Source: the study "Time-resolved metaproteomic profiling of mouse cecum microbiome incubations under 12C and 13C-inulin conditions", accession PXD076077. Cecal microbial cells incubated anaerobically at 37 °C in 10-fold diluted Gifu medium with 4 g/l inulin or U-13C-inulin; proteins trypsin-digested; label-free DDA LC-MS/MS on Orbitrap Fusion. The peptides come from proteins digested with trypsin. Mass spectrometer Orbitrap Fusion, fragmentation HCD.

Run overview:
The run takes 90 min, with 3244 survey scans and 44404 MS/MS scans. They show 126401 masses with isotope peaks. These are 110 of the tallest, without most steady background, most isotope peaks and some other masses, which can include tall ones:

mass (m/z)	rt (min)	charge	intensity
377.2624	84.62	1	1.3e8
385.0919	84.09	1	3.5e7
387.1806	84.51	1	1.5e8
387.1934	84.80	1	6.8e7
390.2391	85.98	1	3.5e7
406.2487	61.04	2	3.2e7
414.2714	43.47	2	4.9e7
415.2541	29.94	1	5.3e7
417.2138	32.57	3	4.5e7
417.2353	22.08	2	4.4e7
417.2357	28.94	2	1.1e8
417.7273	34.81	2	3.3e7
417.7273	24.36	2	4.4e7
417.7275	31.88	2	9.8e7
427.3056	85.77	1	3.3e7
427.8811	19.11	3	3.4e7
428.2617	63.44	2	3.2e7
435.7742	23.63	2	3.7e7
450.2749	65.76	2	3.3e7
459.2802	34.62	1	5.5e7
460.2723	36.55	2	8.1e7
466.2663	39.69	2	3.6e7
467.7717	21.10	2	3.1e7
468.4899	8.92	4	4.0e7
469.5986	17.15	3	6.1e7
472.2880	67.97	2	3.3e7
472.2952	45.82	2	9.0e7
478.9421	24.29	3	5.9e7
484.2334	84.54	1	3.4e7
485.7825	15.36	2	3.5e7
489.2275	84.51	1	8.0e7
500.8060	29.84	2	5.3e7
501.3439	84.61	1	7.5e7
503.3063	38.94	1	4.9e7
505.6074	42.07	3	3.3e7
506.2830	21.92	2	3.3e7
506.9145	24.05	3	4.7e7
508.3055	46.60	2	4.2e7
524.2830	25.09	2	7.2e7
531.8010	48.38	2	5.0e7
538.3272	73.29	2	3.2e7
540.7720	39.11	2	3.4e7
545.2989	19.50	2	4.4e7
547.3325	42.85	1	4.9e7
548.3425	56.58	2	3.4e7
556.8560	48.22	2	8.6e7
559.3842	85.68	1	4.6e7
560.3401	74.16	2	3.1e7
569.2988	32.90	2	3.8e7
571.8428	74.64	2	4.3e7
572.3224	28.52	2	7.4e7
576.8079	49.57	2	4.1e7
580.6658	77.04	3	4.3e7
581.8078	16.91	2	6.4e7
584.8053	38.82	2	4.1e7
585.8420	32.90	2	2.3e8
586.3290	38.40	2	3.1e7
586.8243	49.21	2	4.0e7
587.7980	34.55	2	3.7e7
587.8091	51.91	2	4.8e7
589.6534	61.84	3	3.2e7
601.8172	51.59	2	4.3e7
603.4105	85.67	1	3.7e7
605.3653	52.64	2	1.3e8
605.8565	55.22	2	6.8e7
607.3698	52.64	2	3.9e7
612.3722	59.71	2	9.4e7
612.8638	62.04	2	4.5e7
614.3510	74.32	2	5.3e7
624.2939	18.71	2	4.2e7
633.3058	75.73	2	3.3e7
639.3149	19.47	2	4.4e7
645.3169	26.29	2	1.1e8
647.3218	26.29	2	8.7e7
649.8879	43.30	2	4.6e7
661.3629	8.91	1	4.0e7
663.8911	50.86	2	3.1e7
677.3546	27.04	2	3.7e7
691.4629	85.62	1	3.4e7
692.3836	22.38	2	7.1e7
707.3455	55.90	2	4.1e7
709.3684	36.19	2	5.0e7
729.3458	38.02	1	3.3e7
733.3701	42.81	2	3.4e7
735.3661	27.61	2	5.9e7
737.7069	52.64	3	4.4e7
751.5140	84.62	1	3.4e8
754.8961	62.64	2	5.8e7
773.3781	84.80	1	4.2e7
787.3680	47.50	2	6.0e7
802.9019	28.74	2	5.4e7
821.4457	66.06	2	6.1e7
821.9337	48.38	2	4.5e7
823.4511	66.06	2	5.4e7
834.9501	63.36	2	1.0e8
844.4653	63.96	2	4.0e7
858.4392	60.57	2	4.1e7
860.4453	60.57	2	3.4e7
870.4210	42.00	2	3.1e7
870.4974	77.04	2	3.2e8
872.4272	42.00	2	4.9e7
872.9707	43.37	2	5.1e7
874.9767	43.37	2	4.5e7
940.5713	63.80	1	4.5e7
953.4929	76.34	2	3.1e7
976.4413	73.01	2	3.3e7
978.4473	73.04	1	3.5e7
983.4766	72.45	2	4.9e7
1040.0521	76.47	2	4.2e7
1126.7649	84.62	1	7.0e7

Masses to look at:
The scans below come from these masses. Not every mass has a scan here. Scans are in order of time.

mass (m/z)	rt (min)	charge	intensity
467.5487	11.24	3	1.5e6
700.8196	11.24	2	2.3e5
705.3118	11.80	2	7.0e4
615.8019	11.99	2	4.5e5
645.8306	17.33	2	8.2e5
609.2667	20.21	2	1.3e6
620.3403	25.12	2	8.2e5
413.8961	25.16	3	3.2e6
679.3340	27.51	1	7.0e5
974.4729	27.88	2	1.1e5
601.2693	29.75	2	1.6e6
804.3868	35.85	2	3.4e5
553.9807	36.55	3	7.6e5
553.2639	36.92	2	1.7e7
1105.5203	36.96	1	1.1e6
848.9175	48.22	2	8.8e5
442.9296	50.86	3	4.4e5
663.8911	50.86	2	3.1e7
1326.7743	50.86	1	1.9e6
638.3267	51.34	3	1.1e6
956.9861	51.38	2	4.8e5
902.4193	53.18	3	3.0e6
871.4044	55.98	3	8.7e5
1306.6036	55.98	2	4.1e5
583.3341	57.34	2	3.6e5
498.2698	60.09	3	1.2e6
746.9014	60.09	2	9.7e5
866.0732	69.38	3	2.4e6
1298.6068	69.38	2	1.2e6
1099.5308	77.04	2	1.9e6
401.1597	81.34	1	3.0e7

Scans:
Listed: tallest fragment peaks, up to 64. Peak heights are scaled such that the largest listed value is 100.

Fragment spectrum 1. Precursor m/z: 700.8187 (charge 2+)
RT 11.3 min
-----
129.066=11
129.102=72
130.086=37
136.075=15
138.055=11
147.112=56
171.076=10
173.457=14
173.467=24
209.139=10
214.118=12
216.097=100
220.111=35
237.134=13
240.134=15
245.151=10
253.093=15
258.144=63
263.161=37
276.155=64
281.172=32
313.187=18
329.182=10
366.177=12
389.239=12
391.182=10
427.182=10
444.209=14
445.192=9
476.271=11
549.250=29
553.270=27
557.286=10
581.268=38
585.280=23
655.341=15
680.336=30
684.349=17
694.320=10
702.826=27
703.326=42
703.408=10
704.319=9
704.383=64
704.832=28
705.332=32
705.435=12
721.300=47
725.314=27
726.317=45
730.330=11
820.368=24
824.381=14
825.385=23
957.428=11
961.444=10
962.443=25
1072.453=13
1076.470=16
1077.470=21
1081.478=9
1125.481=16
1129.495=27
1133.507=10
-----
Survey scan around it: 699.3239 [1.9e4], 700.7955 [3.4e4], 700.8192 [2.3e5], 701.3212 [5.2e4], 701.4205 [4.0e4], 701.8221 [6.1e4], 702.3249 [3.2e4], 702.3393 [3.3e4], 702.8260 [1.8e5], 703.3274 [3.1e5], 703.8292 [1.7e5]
Matched peaks: y1-H2O at 129.10; y1-NH3 at 130.09; y1 at 147.11; b2 at 216.10; y2-H2O at 258.14; y2 at 276.16; b3 at 329.18; int LDH at 366.18; y3 at 391.18; b4-NH3 at 427.18; b4 at 444.21; y5 at 549.25; a5 at 553.27; b5 at 581.27; b6 at 680.34; y7 at 721.30; y8 at 820.37; y9 at 957.43; y10 at 1072.45; b11 at 1125.48
Top candidate: TNLDHVGDGTDEK
ID confidence: very strong, 99%

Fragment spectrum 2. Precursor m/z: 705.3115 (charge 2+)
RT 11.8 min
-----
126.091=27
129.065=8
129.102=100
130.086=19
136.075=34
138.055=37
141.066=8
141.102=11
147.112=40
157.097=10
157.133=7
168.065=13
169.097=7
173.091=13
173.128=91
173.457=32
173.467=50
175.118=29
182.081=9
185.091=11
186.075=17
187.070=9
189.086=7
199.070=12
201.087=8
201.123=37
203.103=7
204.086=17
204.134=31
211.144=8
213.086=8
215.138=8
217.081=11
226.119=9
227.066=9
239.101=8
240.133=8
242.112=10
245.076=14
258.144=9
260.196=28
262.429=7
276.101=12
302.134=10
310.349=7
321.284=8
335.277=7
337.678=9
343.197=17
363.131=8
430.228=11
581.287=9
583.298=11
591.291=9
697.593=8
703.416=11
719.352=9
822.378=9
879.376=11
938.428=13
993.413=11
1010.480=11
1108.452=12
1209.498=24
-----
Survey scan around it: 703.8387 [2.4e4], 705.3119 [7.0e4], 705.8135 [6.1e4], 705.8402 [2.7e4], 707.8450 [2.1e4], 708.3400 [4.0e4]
Matched peaks: y1-H2O at 129.10; y1-NH3 at 130.09; y1 at 147.11; a2 at 173.13; b2 at 201.12; y2 at 204.13; y5 at 591.29; y6 at 719.35; y7 at 879.38; y8 at 993.41; y9 at 1108.45; y10 at 1209.50
Top candidate: TVTDNC[+57.0215]QNC[+57.0215]LGK
ID confidence: very strong, 99%

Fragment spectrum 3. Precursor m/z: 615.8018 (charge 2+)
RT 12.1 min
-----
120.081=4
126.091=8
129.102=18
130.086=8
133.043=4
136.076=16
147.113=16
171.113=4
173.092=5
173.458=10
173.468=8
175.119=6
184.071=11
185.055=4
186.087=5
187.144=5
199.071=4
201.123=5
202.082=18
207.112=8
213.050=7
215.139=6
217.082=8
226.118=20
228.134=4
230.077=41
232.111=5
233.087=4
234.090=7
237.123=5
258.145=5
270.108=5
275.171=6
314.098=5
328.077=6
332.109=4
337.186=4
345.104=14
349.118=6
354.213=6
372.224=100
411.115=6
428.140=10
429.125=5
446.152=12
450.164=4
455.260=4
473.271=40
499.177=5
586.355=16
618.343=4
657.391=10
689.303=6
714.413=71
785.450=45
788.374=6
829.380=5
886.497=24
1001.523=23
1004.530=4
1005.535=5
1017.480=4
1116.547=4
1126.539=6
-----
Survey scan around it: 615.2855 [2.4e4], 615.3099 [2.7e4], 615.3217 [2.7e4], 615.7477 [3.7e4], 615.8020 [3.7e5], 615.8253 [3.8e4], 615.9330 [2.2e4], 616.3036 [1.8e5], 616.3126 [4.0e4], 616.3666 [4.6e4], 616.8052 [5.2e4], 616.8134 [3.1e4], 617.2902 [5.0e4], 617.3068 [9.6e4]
Matched peaks: y1-H2O at 129.10; y1-NH3 at 130.09; y1 at 147.11; int TA at 173.09; int IT-CO at 187.14; int DT-H2O at 199.07; a2 at 202.08; b2-NH3 at 213.05; int IT at 215.14; int DT at 217.08; int PQ at 226.12; b2 at 230.08; y2-NH3 at 258.15; y2 at 275.17; int DDT-H2O at 314.10; b3-NH3 at 328.08; int DDT at 332.11; b3 at 345.10; y3-H2O at 354.21; y3 at 372.22; b4-H2O at 428.14; b4-NH3 at 429.13; b4 at 446.15; y4-H2O at 455.26; y4 at 473.27; b5-H2O at 499.18; y5 at 586.36; y6 at 657.39; y7 at 714.41; y8 at 785.45; y9 at 886.50; y10 at 1001.52; y11 at 1116.55
Top candidate: NDDTAGAITPQK
ID confidence: very strong, 99%

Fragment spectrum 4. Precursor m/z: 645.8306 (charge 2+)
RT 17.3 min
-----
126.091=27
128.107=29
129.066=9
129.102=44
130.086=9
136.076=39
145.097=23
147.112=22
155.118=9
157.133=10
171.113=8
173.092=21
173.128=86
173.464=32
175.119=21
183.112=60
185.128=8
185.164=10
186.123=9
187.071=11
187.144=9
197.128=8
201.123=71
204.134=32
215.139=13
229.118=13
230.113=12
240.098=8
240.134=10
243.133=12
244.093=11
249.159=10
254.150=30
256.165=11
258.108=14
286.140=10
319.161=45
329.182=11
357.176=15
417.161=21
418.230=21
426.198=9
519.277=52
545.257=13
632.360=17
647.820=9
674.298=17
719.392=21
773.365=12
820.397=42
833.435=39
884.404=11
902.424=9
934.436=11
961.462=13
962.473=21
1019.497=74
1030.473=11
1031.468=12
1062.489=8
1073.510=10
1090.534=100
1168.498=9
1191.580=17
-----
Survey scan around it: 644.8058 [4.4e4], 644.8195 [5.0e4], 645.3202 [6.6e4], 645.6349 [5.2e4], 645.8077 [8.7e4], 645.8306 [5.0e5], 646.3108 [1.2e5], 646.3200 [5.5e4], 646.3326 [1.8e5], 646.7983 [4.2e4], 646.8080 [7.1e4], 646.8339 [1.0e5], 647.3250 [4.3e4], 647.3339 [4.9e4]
Matched peaks: int AG at 129.07; y1-H2O at 129.10; y1-NH3 at 130.09; int TA-CO at 145.10; y1 at 147.11; int TA at 173.09; a2 at 173.13; b2-H2O at 183.11; y2-H2O at 186.12; int GE at 187.07; int IT-CO at 187.14; int IT-H2O at 197.13; b2 at 201.12; y2 at 204.13; int IT at 215.14; int TAG at 230.11; int AGE-H2O at 240.10; int EN at 244.09; b3-H2O at 254.15; int AGE at 258.11; y3 at 319.16; b4 at 329.18; y4 at 418.23; y5 at 519.28; y6 at 632.36; y7 at 719.39; y8 at 833.44; y9 at 962.47; y10 at 1019.50; y11-NH3 at 1073.51; y11 at 1090.53; y12 at 1191.58
Top candidate: VTAGENSITVDGK
ID confidence: very strong, 99%

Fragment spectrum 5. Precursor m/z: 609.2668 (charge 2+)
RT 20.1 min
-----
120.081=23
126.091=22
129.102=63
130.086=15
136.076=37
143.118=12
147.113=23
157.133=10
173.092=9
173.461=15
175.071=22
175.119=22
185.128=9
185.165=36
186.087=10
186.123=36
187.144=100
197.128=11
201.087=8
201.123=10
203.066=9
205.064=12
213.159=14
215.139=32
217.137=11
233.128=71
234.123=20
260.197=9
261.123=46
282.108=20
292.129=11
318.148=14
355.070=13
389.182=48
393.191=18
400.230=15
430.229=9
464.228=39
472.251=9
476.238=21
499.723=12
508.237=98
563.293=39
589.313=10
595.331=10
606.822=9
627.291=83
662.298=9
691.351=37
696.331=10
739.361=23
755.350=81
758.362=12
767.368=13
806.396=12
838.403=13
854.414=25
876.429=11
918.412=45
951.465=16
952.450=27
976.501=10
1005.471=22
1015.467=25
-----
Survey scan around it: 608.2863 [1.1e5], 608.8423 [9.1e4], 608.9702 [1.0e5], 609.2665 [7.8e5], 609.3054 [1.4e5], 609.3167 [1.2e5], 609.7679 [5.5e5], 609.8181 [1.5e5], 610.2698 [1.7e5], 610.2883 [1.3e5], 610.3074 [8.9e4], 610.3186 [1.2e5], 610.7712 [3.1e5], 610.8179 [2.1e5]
Matched peaks: immonium Y at 136.08; a2 at 175.07; y1 at 175.12; b2 at 203.07; b3-H2O at 282.11; int PYQ at 389.18; y3 at 393.19; y4-CH4SO at 400.23; y4 at 464.23; y8-CH4SO(2+) at 476.24; y8-NH3(2+) at 499.72; y8(2+) at 508.24; y5-CH4SO at 563.29; y5 at 627.29; y6-CH4SO at 691.35; y6 at 755.35; y7-CH4SO at 854.41; y7 at 918.41; y8-CH4SO at 951.47; y8 at 1015.47
Top candidate: DSPYQYAAM[+15.9949]R
ID confidence: very strong, 99%

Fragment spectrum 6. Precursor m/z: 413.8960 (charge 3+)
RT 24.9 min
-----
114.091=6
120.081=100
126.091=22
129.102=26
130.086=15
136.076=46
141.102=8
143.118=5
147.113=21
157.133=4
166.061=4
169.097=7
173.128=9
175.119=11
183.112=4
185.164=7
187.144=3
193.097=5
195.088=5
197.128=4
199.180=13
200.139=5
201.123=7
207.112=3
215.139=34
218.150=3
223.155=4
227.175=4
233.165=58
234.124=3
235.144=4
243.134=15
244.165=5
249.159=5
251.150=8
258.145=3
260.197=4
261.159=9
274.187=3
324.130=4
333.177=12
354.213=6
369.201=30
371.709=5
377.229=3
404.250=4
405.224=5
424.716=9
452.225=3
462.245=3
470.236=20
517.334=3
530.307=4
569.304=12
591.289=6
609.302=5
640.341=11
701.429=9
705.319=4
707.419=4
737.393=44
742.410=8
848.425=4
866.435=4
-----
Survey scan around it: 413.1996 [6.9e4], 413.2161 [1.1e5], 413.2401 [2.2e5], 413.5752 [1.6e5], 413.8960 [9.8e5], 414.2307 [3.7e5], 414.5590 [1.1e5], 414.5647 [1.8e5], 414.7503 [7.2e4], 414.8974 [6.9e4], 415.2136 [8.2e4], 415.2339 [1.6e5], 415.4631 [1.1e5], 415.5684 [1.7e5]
Matched peaks: immonium F at 120.08; y1-H2O at 129.10; y1-NH3 at 130.09; int PA-CO at 141.10; y1 at 147.11; int PA at 169.10; int HG at 195.09; int II-CO at 199.18; int IE-CO at 215.14; int II at 227.18; a2 at 233.17; int IE at 243.13; y2-H2O at 258.15; b2 at 261.16; int HGE at 324.13; y3 at 333.18; y7(2+) at 369.20; int PAVH at 405.22; y8-H2O(2+) at 424.72; y4-H2O at 452.23; int PAVHG at 462.25; y4 at 470.24; y5 at 569.30; int PAVHGE at 591.29; y6 at 640.34; y7 at 737.39; y8-H2O at 848.43; y8 at 866.44
Top candidate: FIIEPAVHGEK
ID confidence: very strong, 99%

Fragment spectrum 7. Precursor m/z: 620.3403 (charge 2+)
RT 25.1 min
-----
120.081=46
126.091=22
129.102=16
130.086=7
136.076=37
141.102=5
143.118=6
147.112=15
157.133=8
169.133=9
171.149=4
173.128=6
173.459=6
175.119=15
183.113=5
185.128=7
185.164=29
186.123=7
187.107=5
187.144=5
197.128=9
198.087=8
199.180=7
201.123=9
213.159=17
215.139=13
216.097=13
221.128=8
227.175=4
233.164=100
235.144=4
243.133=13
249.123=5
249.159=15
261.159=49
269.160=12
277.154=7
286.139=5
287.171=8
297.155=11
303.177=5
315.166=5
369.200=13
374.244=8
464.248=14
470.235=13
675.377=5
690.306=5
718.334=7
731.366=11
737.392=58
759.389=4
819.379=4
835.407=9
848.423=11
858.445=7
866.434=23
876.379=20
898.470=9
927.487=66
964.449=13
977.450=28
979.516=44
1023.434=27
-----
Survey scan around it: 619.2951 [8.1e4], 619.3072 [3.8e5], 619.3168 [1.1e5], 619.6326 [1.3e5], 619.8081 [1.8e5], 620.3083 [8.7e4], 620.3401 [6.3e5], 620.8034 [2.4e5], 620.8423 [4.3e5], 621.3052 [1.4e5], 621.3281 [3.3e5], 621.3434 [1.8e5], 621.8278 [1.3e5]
Same neutral mass as scan 6, at another charge and at about the same time. The peaks in common include that scan's b2, y1, y4, y7, y7(2+) and y8.
Matched peaks: immonium F at 120.08; y1-H2O at 129.10; y1-NH3 at 130.09; y1 at 147.11; a2 at 233.16; b2 at 261.16; y3-H2O at 315.17; y7(2+) at 369.20; b3 at 374.24; y4 at 470.24; y7 at 737.39; y8-H2O at 848.42; y8 at 866.43; y9 at 979.52
Top candidate: FIIEPAVHGEK
ID confidence: very strong, 99%

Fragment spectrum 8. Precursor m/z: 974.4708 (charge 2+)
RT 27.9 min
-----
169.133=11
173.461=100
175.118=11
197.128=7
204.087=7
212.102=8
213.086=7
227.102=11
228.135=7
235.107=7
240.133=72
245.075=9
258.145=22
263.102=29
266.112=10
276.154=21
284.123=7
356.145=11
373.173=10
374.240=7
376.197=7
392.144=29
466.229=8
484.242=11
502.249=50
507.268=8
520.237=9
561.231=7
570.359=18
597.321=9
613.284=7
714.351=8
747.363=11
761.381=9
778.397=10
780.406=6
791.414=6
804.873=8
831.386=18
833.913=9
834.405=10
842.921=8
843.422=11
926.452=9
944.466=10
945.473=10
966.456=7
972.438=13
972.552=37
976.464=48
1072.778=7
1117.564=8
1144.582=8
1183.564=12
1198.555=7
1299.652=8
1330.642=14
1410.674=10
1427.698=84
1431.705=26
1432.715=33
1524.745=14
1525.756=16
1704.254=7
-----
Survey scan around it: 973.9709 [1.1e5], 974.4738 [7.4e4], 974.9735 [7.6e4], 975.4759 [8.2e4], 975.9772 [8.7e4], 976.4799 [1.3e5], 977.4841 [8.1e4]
Matched peaks: a2 at 235.11; y2-H2O at 258.15; b2 at 263.10; int PGE-H2O at 266.11; y2 at 276.15; int PGE at 284.12; int PEE at 356.15; int DEK at 373.17; b3 at 392.14; y4-H2O at 484.24; y4 at 502.25; b4 at 520.24; int PGESII at 597.32; y5-NH3 at 613.28; y13(2+) at 714.35; y14(2+) at 778.40; y7 at 831.39; y15-H2O(2+) at 833.91; y15-NH3(2+) at 834.41; y15(2+) at 842.92; y15(2+) isotope at 843.42; y8-H2O at 926.45; y8 at 944.47; y8 isotope at 945.47; y10 at 1144.58; y12 at 1330.64; y13-NH3 at 1410.67; y13 at 1427.70
Top candidate: FDEKPGESIISNQPEEK picked at isotope +1
ID confidence: very strong, 99%

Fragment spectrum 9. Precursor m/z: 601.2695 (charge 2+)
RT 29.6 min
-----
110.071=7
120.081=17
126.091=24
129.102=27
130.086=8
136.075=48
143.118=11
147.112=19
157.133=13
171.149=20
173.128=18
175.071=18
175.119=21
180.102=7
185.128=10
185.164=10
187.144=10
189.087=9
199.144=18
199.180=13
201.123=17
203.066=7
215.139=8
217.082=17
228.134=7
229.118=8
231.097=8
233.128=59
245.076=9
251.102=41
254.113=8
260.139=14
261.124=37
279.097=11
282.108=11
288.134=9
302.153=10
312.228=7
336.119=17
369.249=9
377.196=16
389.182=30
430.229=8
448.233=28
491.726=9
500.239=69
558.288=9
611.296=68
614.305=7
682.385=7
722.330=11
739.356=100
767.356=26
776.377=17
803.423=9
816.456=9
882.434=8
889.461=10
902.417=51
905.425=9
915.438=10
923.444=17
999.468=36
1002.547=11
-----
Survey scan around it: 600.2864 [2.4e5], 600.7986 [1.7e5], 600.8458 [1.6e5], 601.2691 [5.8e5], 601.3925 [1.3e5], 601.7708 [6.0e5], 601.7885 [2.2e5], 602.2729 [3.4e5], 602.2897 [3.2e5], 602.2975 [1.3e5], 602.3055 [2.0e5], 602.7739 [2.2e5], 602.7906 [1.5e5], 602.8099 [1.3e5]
Against scan 5, this peptide measures about 15.99 Da lighter. Shared peaks include scan 5's b2 and y1. Shifted by that mass: that scan's y3 to 377.20, y4 to 448.23, y5 to 611.30, y6 to 739.36, y7 to 902.42.
Matched peaks: immonium Y at 136.08; a2 at 175.07; y1 at 175.12; b2 at 203.07; int PY-CO at 233.13; int PY at 261.12; b3-H2O at 282.11; y3 at 377.20; int PYQ at 389.18; y4 at 448.23; y8-NH3(2+) at 491.73; y8(2+) at 500.24; y5 at 611.30; y6-NH3 at 722.33; y6 at 739.36; y7 at 902.42; y8 at 999.47
Top candidate: DSPYQYAAMR
ID confidence: very strong, 99%

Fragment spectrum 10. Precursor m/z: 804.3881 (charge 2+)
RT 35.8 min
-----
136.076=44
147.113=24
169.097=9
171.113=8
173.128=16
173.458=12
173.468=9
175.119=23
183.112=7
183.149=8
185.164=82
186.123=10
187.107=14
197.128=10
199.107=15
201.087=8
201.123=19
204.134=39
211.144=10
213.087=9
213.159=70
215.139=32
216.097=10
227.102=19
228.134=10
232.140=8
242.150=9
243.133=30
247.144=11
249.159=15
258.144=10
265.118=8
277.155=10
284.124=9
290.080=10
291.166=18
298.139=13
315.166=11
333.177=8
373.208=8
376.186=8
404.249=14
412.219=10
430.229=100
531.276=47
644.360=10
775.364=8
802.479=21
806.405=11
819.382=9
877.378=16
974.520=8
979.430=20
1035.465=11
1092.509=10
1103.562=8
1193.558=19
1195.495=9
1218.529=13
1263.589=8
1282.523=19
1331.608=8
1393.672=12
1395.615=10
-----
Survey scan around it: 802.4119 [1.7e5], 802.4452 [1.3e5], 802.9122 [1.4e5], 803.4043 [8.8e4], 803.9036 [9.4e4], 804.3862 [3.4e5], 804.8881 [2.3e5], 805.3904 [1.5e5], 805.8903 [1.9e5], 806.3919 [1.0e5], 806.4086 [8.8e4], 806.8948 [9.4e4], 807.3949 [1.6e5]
Matched peaks: y1 at 147.11; int TP-CO at 171.11; int LS-CO at 173.13; int LS-H2O at 183.11; a2 at 185.16; y2-H2O at 186.12; y2-NH3 at 187.11; int IT-H2O at 197.13; int TP at 199.11; int LS at 201.12; y2 at 204.13; b2 at 213.16; int IT at 215.14; int PE at 227.10; int EI at 243.13; int PEG at 284.12; y3-H2O at 315.17; y3 at 333.18; y4-H2O at 412.22; y4 at 430.23; y5 at 531.28; y6 at 644.36; y9 at 1035.47; y10 at 1195.50; y11-CH4SO at 1218.53; y11 at 1282.52; y12-CH4SO at 1331.61; y12 at 1395.62
Top candidate: LVLSC[+57.0215]DM[+15.9949]EITPEGK
ID confidence: very strong, 99%

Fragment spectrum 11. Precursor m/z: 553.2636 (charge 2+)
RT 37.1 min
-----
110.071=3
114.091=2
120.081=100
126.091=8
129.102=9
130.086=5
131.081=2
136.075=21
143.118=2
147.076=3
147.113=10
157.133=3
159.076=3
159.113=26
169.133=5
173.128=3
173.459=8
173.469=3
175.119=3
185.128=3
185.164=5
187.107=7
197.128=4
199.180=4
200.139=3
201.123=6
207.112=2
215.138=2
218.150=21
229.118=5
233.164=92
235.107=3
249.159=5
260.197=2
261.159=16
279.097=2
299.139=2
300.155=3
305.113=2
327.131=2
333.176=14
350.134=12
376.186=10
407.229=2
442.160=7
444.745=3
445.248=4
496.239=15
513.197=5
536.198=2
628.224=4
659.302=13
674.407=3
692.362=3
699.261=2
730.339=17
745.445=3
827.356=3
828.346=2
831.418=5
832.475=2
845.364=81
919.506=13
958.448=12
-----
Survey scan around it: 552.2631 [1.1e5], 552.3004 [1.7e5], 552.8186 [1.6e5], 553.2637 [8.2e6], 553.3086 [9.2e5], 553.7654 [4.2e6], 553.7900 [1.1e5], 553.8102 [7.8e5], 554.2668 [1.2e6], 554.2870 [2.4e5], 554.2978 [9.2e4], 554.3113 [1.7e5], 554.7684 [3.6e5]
Matched peaks: immonium F at 120.08; y1-H2O at 129.10; y1-NH3 at 130.09; immonium Y at 136.08; y1 at 147.11; y2-H2O at 200.14; y2-NH3 at 201.12; int AY-CO at 207.11; y2 at 218.15; int LD at 229.12; a2 at 233.16; int AY at 235.11; b2 at 261.16; int YD at 279.10; int YY-CO at 299.14; int LDA at 300.16; int YY at 327.13; y3 at 333.18; int DAY at 350.13; b3 at 376.19; int YYD at 442.16; y4 at 496.24; int DAYY at 513.20; y5 at 659.30; y6 at 730.34; y7-H2O at 827.36; y7-NH3 at 828.35; y7 at 845.36; y8 at 958.45
Top candidate: FLDAYYDAK
ID confidence: very strong, 99%

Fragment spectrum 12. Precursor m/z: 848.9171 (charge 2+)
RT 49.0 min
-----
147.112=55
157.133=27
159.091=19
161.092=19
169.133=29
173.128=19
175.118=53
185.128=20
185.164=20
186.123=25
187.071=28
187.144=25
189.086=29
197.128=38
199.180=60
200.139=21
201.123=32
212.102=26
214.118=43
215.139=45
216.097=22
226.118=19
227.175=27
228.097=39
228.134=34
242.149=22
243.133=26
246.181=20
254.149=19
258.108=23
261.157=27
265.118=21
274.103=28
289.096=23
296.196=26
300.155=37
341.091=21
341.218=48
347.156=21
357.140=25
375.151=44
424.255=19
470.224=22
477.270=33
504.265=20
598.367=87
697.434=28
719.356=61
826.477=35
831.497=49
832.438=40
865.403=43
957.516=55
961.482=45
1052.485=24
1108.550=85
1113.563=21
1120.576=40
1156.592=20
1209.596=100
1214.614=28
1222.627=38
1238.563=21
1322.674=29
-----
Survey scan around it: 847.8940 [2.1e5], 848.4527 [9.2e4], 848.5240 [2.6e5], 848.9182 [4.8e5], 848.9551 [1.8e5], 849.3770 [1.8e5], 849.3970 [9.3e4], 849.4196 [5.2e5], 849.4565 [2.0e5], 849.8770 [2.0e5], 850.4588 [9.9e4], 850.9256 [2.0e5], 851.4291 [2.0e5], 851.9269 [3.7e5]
Matched peaks: y1 at 147.11; a2 at 161.09; b2 at 189.09; b3-H2O at 228.10; y2 at 246.18; int SGE at 274.10; int GEL at 300.16; a4 at 347.16; b4-H2O at 357.14; b4 at 375.15; b5-H2O at 470.22; y4 at 504.27; y6 at 719.36; y7 at 832.44; y8 at 961.48; y9 at 1108.55; y10 at 1209.60; y11 at 1322.67
Top candidate: TSGELTFEISQEEVK
ID confidence: very strong, 99%

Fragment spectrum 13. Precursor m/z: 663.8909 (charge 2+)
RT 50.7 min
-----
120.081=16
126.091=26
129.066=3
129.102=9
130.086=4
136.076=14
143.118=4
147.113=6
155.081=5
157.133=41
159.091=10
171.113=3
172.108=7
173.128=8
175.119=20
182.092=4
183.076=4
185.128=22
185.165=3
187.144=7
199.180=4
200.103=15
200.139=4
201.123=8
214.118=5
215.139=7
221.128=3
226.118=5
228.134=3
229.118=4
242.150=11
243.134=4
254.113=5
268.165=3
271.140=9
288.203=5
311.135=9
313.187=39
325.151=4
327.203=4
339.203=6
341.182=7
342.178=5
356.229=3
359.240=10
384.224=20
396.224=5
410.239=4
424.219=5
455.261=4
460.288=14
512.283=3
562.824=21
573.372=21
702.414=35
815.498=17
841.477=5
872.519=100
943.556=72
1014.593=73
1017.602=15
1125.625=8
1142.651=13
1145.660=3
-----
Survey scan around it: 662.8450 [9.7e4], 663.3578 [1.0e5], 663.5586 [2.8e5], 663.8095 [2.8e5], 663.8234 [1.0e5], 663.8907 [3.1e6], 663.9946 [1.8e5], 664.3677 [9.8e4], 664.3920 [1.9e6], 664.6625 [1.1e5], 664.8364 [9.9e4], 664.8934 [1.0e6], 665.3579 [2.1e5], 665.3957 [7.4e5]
Matched peaks: int AG at 129.07; int GL-CO at 143.12; a2 at 157.13; int GL at 171.11; int QA-CO at 172.11; y1 at 175.12; b2 at 185.13; int IT-CO at 187.14; int QA at 200.10; int IT at 215.14; int LQ at 242.15; int LE at 243.13; int QAA at 271.14; y2 at 288.20; b3 at 313.19; a4 at 356.23; y3 at 359.24; b4 at 384.22; b5 at 455.26; y4 at 460.29; b6 at 512.28; y11-H2O(2+) at 562.82; y5 at 573.37; y6 at 702.41; y7 at 815.50; y8 at 872.52; y9 at 943.56; y10 at 1014.59; y11-NH3 at 1125.63; y11 at 1142.65
Top candidate: ALQAAGLEITAIR
ID confidence: very strong, 99%

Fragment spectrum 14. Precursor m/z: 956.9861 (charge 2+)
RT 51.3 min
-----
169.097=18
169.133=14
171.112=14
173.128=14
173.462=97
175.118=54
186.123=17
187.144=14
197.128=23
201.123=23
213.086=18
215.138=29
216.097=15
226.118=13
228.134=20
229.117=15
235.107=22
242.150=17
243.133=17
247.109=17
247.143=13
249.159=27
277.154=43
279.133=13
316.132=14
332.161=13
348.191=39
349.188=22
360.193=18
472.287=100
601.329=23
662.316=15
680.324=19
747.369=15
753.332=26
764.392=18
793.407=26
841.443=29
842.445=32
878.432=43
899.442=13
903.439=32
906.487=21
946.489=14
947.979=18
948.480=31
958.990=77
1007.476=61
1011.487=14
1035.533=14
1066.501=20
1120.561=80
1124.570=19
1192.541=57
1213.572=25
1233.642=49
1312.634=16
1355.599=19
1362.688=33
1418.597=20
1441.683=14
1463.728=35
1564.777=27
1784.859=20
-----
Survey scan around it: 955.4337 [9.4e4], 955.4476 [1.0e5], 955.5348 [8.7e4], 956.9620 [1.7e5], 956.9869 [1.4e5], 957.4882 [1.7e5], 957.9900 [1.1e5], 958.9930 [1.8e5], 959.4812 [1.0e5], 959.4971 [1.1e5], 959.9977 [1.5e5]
Matched peaks: b2-NH3 at 169.10; int SL-CO at 173.13; y1 at 175.12; b2 at 186.12; int SL at 201.12; int EL-CO at 215.14; int EL at 243.13; b3-NH3 at 332.16; b3 at 349.19; y4 at 472.29; y5 at 601.33; b6-H2O at 662.32; b6 at 680.32; y6-NH3 at 747.37; y6 at 764.39; b7 at 793.41; y7 at 878.43; b8 at 906.49; parent-H2O(2+) at 947.98; parent-H2O(2+) isotope at 948.48; y8 at 1007.48; b9 at 1035.53; y9 at 1120.56; y10 at 1233.64; b11 at 1312.63; y11 at 1362.69; b12 at 1441.68; y12 at 1463.73; y13 at 1564.78; y15 at 1784.86
Top candidate: KGYTTELLENYEPSLR
ID confidence: very strong, 99%

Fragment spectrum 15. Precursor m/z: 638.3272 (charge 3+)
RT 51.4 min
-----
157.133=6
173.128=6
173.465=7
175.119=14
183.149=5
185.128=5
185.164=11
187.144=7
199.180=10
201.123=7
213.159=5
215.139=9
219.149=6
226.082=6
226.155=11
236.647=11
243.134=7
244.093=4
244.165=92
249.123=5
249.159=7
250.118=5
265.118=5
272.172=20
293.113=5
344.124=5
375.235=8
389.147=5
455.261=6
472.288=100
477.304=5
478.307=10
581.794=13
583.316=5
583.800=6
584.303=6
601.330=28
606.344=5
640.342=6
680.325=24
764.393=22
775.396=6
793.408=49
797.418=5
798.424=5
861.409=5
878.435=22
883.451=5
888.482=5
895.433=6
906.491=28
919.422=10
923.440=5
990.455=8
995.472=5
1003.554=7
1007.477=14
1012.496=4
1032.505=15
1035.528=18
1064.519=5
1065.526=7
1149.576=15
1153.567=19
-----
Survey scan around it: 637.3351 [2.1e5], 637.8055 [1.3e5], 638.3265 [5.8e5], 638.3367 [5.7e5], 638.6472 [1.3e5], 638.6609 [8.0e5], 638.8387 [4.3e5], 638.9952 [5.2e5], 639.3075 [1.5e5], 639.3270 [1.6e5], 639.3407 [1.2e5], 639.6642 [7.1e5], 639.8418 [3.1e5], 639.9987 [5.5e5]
The same neutral mass as scan 14, in a different charge state and at about the same time. Shared peaks include that scan's b8, b9, y1, y4, y5, y6, y7 and y8.
Matched peaks: int SL-CO at 173.13; y1 at 175.12; int SL at 201.12; int EL-CO at 215.14; int EN-H2O at 226.08; y4(2+) at 236.65; int EL at 243.13; int EN at 244.09; int YT at 265.12; int YE at 293.11; y3 at 375.24; y4-NH3 at 455.26; y4 at 472.29; y5-H2O at 583.32; y5-NH3 at 584.30; y5 at 601.33; b6 at 680.33; y6 at 764.39; b7-H2O at 775.40; b7 at 793.41; y7-NH3 at 861.41; y7 at 878.44; b8-H2O at 888.48; b8 at 906.49; y8-NH3 at 990.46; y8 at 1007.48; b9 at 1035.53; b10 at 1149.58
Top candidate: KGYTTELLENYEPSLR
ID confidence: very strong, 99%

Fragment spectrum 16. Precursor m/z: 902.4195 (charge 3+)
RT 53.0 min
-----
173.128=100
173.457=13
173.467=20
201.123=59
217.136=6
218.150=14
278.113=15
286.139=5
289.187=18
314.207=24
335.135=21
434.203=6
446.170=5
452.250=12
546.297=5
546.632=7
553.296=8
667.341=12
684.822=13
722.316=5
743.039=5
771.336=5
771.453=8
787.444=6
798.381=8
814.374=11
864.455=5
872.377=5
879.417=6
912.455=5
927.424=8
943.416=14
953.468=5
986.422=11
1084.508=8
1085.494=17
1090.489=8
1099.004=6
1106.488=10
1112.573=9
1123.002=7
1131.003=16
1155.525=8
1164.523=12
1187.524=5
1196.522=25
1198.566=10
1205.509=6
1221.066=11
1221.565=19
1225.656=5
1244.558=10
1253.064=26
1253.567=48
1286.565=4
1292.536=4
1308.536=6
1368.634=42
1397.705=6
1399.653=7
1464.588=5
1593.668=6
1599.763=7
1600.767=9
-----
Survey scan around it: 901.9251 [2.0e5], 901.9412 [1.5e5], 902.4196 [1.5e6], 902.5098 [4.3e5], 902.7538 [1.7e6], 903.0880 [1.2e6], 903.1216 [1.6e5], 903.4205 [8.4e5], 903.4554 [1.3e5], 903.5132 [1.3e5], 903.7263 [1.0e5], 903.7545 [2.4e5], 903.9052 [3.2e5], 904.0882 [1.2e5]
Matched peaks: nothing assigned
Top candidate: unidentified

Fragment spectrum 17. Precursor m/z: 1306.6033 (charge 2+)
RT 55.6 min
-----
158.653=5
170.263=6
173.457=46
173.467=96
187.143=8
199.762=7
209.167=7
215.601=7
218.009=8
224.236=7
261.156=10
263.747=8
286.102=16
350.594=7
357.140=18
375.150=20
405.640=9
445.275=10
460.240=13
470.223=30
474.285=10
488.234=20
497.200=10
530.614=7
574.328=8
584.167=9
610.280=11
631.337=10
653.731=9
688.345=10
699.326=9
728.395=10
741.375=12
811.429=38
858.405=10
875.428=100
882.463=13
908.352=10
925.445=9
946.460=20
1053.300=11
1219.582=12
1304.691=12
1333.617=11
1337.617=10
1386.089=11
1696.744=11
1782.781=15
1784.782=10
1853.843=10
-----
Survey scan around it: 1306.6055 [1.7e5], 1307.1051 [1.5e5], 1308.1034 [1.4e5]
Matched peaks: y2 at 261.16; b4-H2O at 357.14; b4 at 375.15; y4 at 445.28; a5 at 460.24; b5-H2O at 470.22; b5 at 488.23; y6 at 631.34; b7 at 688.35; b8-H2O at 741.38; y8-CH4SO at 811.43; y8-NH3 at 858.41; y8 at 875.43; y9-CH4SO at 882.46; y9 at 946.46; y11 at 1219.58; y12 at 1333.62; y16 at 1782.78; y17 at 1853.84
Top candidate: ASDTIISAASC[+57.0215]TTNC[+57.0215]LAPM[+15.9949]ADALNK
ID confidence: very strong, 99%

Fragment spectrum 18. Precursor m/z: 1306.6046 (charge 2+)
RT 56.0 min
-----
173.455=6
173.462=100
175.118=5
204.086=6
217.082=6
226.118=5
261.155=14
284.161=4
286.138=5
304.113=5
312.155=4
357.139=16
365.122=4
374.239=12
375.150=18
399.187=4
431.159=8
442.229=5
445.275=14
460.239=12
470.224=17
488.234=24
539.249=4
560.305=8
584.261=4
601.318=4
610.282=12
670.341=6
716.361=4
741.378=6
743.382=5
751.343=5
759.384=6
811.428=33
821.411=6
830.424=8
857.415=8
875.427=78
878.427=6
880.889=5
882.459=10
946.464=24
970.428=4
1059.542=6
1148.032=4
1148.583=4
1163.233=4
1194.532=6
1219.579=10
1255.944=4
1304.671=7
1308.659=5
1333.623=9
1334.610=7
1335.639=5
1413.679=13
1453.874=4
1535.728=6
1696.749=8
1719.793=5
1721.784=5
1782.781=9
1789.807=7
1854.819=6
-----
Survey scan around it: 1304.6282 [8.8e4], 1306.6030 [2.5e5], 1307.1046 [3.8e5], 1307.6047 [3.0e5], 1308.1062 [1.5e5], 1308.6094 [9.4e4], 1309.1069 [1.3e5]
Same precursor as scan 17 and at about the same time. Shared peaks include that scan's b5, y2, y4, y8, y9, y11, y12 and y16.
Matched peaks: int DT at 217.08; y2 at 261.16; int SDT at 304.11; b4-H2O at 357.14; y3 at 374.24; b4 at 375.15; int PM[+15.9949]AD at 431.16; y4 at 445.28; a5 at 460.24; b5-H2O at 470.22; b5 at 488.23; y5 at 560.31; b6 at 601.32; b7-H2O at 670.34; b8-H2O at 741.38; b8 at 759.38; y8-CH4SO at 811.43; b9 at 830.42; y8-H2O at 857.42; y8 at 875.43; y9 at 946.46; y10 at 1059.54; y11 at 1219.58; y12 at 1333.62; y14 at 1535.73; y16 at 1782.78; y17-CH4SO at 1789.81
Top candidate: ASDTIISAASC[+57.0215]TTNC[+57.0215]LAPM[+15.9949]ADALNK
ID confidence: very strong, 99%

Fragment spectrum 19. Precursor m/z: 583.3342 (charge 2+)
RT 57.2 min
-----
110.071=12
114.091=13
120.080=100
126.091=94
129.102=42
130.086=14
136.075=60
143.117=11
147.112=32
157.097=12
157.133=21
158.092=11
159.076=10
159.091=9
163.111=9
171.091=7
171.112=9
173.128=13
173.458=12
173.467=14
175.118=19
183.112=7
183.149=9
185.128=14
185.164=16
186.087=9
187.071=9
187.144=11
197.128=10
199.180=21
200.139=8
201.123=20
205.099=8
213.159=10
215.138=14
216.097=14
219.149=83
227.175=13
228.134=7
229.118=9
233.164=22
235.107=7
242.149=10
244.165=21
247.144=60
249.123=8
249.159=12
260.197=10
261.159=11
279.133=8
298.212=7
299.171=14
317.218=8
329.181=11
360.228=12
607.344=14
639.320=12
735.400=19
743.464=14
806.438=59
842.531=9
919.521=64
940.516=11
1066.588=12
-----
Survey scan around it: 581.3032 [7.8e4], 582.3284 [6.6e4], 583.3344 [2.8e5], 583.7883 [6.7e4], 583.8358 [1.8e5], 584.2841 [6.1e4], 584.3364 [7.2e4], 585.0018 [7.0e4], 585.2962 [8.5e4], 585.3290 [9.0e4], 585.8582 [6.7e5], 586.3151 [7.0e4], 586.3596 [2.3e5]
Matched peaks: nothing assigned
Top candidate: none found

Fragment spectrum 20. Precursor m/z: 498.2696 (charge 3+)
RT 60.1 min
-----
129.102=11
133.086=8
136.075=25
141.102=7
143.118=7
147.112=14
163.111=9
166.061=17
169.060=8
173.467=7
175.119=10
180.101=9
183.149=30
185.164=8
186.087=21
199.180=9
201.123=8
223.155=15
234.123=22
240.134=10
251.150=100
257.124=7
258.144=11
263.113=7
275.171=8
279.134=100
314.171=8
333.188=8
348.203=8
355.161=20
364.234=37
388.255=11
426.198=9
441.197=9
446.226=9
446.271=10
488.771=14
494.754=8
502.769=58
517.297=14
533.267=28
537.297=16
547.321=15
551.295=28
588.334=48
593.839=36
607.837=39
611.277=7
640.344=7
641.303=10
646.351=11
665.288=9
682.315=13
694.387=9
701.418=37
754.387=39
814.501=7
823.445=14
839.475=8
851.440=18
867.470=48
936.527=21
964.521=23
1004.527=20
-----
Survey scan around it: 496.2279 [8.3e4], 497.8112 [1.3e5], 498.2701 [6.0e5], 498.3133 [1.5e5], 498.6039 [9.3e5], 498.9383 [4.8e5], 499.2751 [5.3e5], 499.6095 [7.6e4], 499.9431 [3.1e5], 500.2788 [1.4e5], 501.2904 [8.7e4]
Matched peaks: immonium Y at 136.08; a2 at 223.16; b2 at 251.15; y2 at 279.13; int IHP at 348.20; b3 at 364.23; b8(2+) at 502.77; b9(2+) at 551.30; b10(2+) at 607.84; b5 at 640.34; b6 at 754.39; a7 at 839.48; b7 at 867.47; b8 at 1004.53
Top candidate: LHLFENIHPIPY
ID confidence: very strong, 99%

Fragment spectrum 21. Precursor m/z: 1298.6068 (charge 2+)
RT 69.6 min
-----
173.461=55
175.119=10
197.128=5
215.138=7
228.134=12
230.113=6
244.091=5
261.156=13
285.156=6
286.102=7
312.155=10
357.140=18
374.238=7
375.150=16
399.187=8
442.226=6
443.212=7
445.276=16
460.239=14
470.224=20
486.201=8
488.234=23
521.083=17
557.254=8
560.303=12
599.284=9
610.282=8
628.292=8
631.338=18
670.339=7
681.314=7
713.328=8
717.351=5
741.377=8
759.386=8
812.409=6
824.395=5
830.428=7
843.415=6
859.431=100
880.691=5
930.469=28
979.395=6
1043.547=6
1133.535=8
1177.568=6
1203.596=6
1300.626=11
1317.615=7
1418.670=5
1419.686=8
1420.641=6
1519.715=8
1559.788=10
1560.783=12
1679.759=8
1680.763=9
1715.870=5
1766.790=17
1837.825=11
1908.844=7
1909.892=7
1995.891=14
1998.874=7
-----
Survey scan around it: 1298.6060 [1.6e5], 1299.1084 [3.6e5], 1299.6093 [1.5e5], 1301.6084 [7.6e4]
Relative to scan 17, this peptide measures about 15.99 Da lighter. Shared peaks include scan 17's b4, b5, y2, y4 and y6. Shifted by that mass: scan 17's y8 to 859.43, y9 to 930.47, y11 to 1203.60, y12 to 1317.62, y16 to 1766.79.
Matched peaks: int TI-H2O at 197.13; int TI at 215.14; int LN at 228.13; int SAA at 230.11; y2 at 261.16; b4-H2O at 357.14; y3 at 374.24; b4 at 375.15; y4 at 445.28; a5 at 460.24; b5-H2O at 470.22; int PMADA at 486.20; b5 at 488.23; y5 at 560.30; int PMADAL at 599.28; y6 at 631.34; b7-H2O at 670.34; b8-H2O at 741.38; b8 at 759.39; b9-H2O at 812.41; b9 at 830.43; y8 at 859.43; y9 at 930.47; y10 at 1043.55; y11 at 1203.60; y12 at 1317.62; y13 at 1418.67; y14 at 1519.72; y15 at 1679.76; y15 isotope at 1680.76; y16 at 1766.79; y17 at 1837.83; y18 at 1908.84; y19 at 1995.89
Top candidate: ASDTIISAASC[+57.0215]TTNC[+57.0215]LAPMADALNK
ID confidence: very strong, 99%

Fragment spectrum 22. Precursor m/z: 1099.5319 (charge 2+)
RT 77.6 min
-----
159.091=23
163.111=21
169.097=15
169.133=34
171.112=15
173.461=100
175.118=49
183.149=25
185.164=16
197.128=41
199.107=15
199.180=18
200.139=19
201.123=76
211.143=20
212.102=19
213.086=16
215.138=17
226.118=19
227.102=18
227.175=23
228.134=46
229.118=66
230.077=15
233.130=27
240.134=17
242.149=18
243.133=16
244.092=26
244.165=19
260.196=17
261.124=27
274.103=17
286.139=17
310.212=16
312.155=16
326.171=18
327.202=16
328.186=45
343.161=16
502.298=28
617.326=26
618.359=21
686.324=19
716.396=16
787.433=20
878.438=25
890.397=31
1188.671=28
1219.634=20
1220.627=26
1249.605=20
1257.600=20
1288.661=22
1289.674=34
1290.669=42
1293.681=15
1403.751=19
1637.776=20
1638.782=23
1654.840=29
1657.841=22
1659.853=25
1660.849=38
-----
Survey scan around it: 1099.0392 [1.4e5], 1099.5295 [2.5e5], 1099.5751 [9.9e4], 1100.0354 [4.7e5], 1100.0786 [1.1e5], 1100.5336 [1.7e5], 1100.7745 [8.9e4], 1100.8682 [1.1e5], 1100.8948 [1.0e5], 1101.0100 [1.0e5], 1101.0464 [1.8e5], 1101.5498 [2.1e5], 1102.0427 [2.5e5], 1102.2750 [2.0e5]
Matched peaks: y2 at 260.20; b3 at 274.10; y5 at 502.30; y6 at 617.33; y7 at 716.40; y8 at 787.43; b9-H2O at 890.40; y12 at 1219.63; y12 isotope at 1220.63; y13 at 1290.67; y14 at 1403.75
Top candidate: SGETGDTFIADFAVAVN[+0.9840]GGQLK
ID confidence: strong, 90%

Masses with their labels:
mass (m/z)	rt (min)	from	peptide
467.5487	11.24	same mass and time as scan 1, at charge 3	TNLDHVGDGTDEK
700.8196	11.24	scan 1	TNLDHVGDGTDEK
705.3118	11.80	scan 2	TVTDNC[+57.0215]QNC[+57.0215]LGK
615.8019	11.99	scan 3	NDDTAGAITPQK
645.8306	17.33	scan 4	VTAGENSITVDGK
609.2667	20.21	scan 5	DSPYQYAAM[+15.9949]R
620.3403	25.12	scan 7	FIIEPAVHGEK
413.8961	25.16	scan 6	FIIEPAVHGEK
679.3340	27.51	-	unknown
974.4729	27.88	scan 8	FDEKPGESIISNQPEEK picked at isotope +1
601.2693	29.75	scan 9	DSPYQYAAMR
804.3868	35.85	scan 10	LVLSC[+57.0215]DM[+15.9949]EITPEGK
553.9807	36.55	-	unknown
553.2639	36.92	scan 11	FLDAYYDAK
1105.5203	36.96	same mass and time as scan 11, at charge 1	FLDAYYDAK
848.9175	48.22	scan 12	TSGELTFEISQEEVK
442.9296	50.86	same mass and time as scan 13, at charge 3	ALQAAGLEITAIR
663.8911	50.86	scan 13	ALQAAGLEITAIR
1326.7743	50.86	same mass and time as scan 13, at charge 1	ALQAAGLEITAIR
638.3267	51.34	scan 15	KGYTTELLENYEPSLR
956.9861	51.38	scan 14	KGYTTELLENYEPSLR
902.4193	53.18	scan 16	unknown
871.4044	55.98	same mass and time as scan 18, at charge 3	ASDTIISAASC[+57.0215]TTNC[+57.0215]LAPM[+15.9949]ADALNK
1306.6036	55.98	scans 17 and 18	ASDTIISAASC[+57.0215]TTNC[+57.0215]LAPM[+15.9949]ADALNK
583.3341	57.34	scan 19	unknown
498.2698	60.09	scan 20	LHLFENIHPIPY
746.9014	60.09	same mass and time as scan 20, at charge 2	LHLFENIHPIPY
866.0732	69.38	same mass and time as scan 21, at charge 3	ASDTIISAASC[+57.0215]TTNC[+57.0215]LAPMADALNK
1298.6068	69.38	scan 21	ASDTIISAASC[+57.0215]TTNC[+57.0215]LAPMADALNK
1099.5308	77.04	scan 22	SGETGDTFIADFAVAVN[+0.9840]GGQLK
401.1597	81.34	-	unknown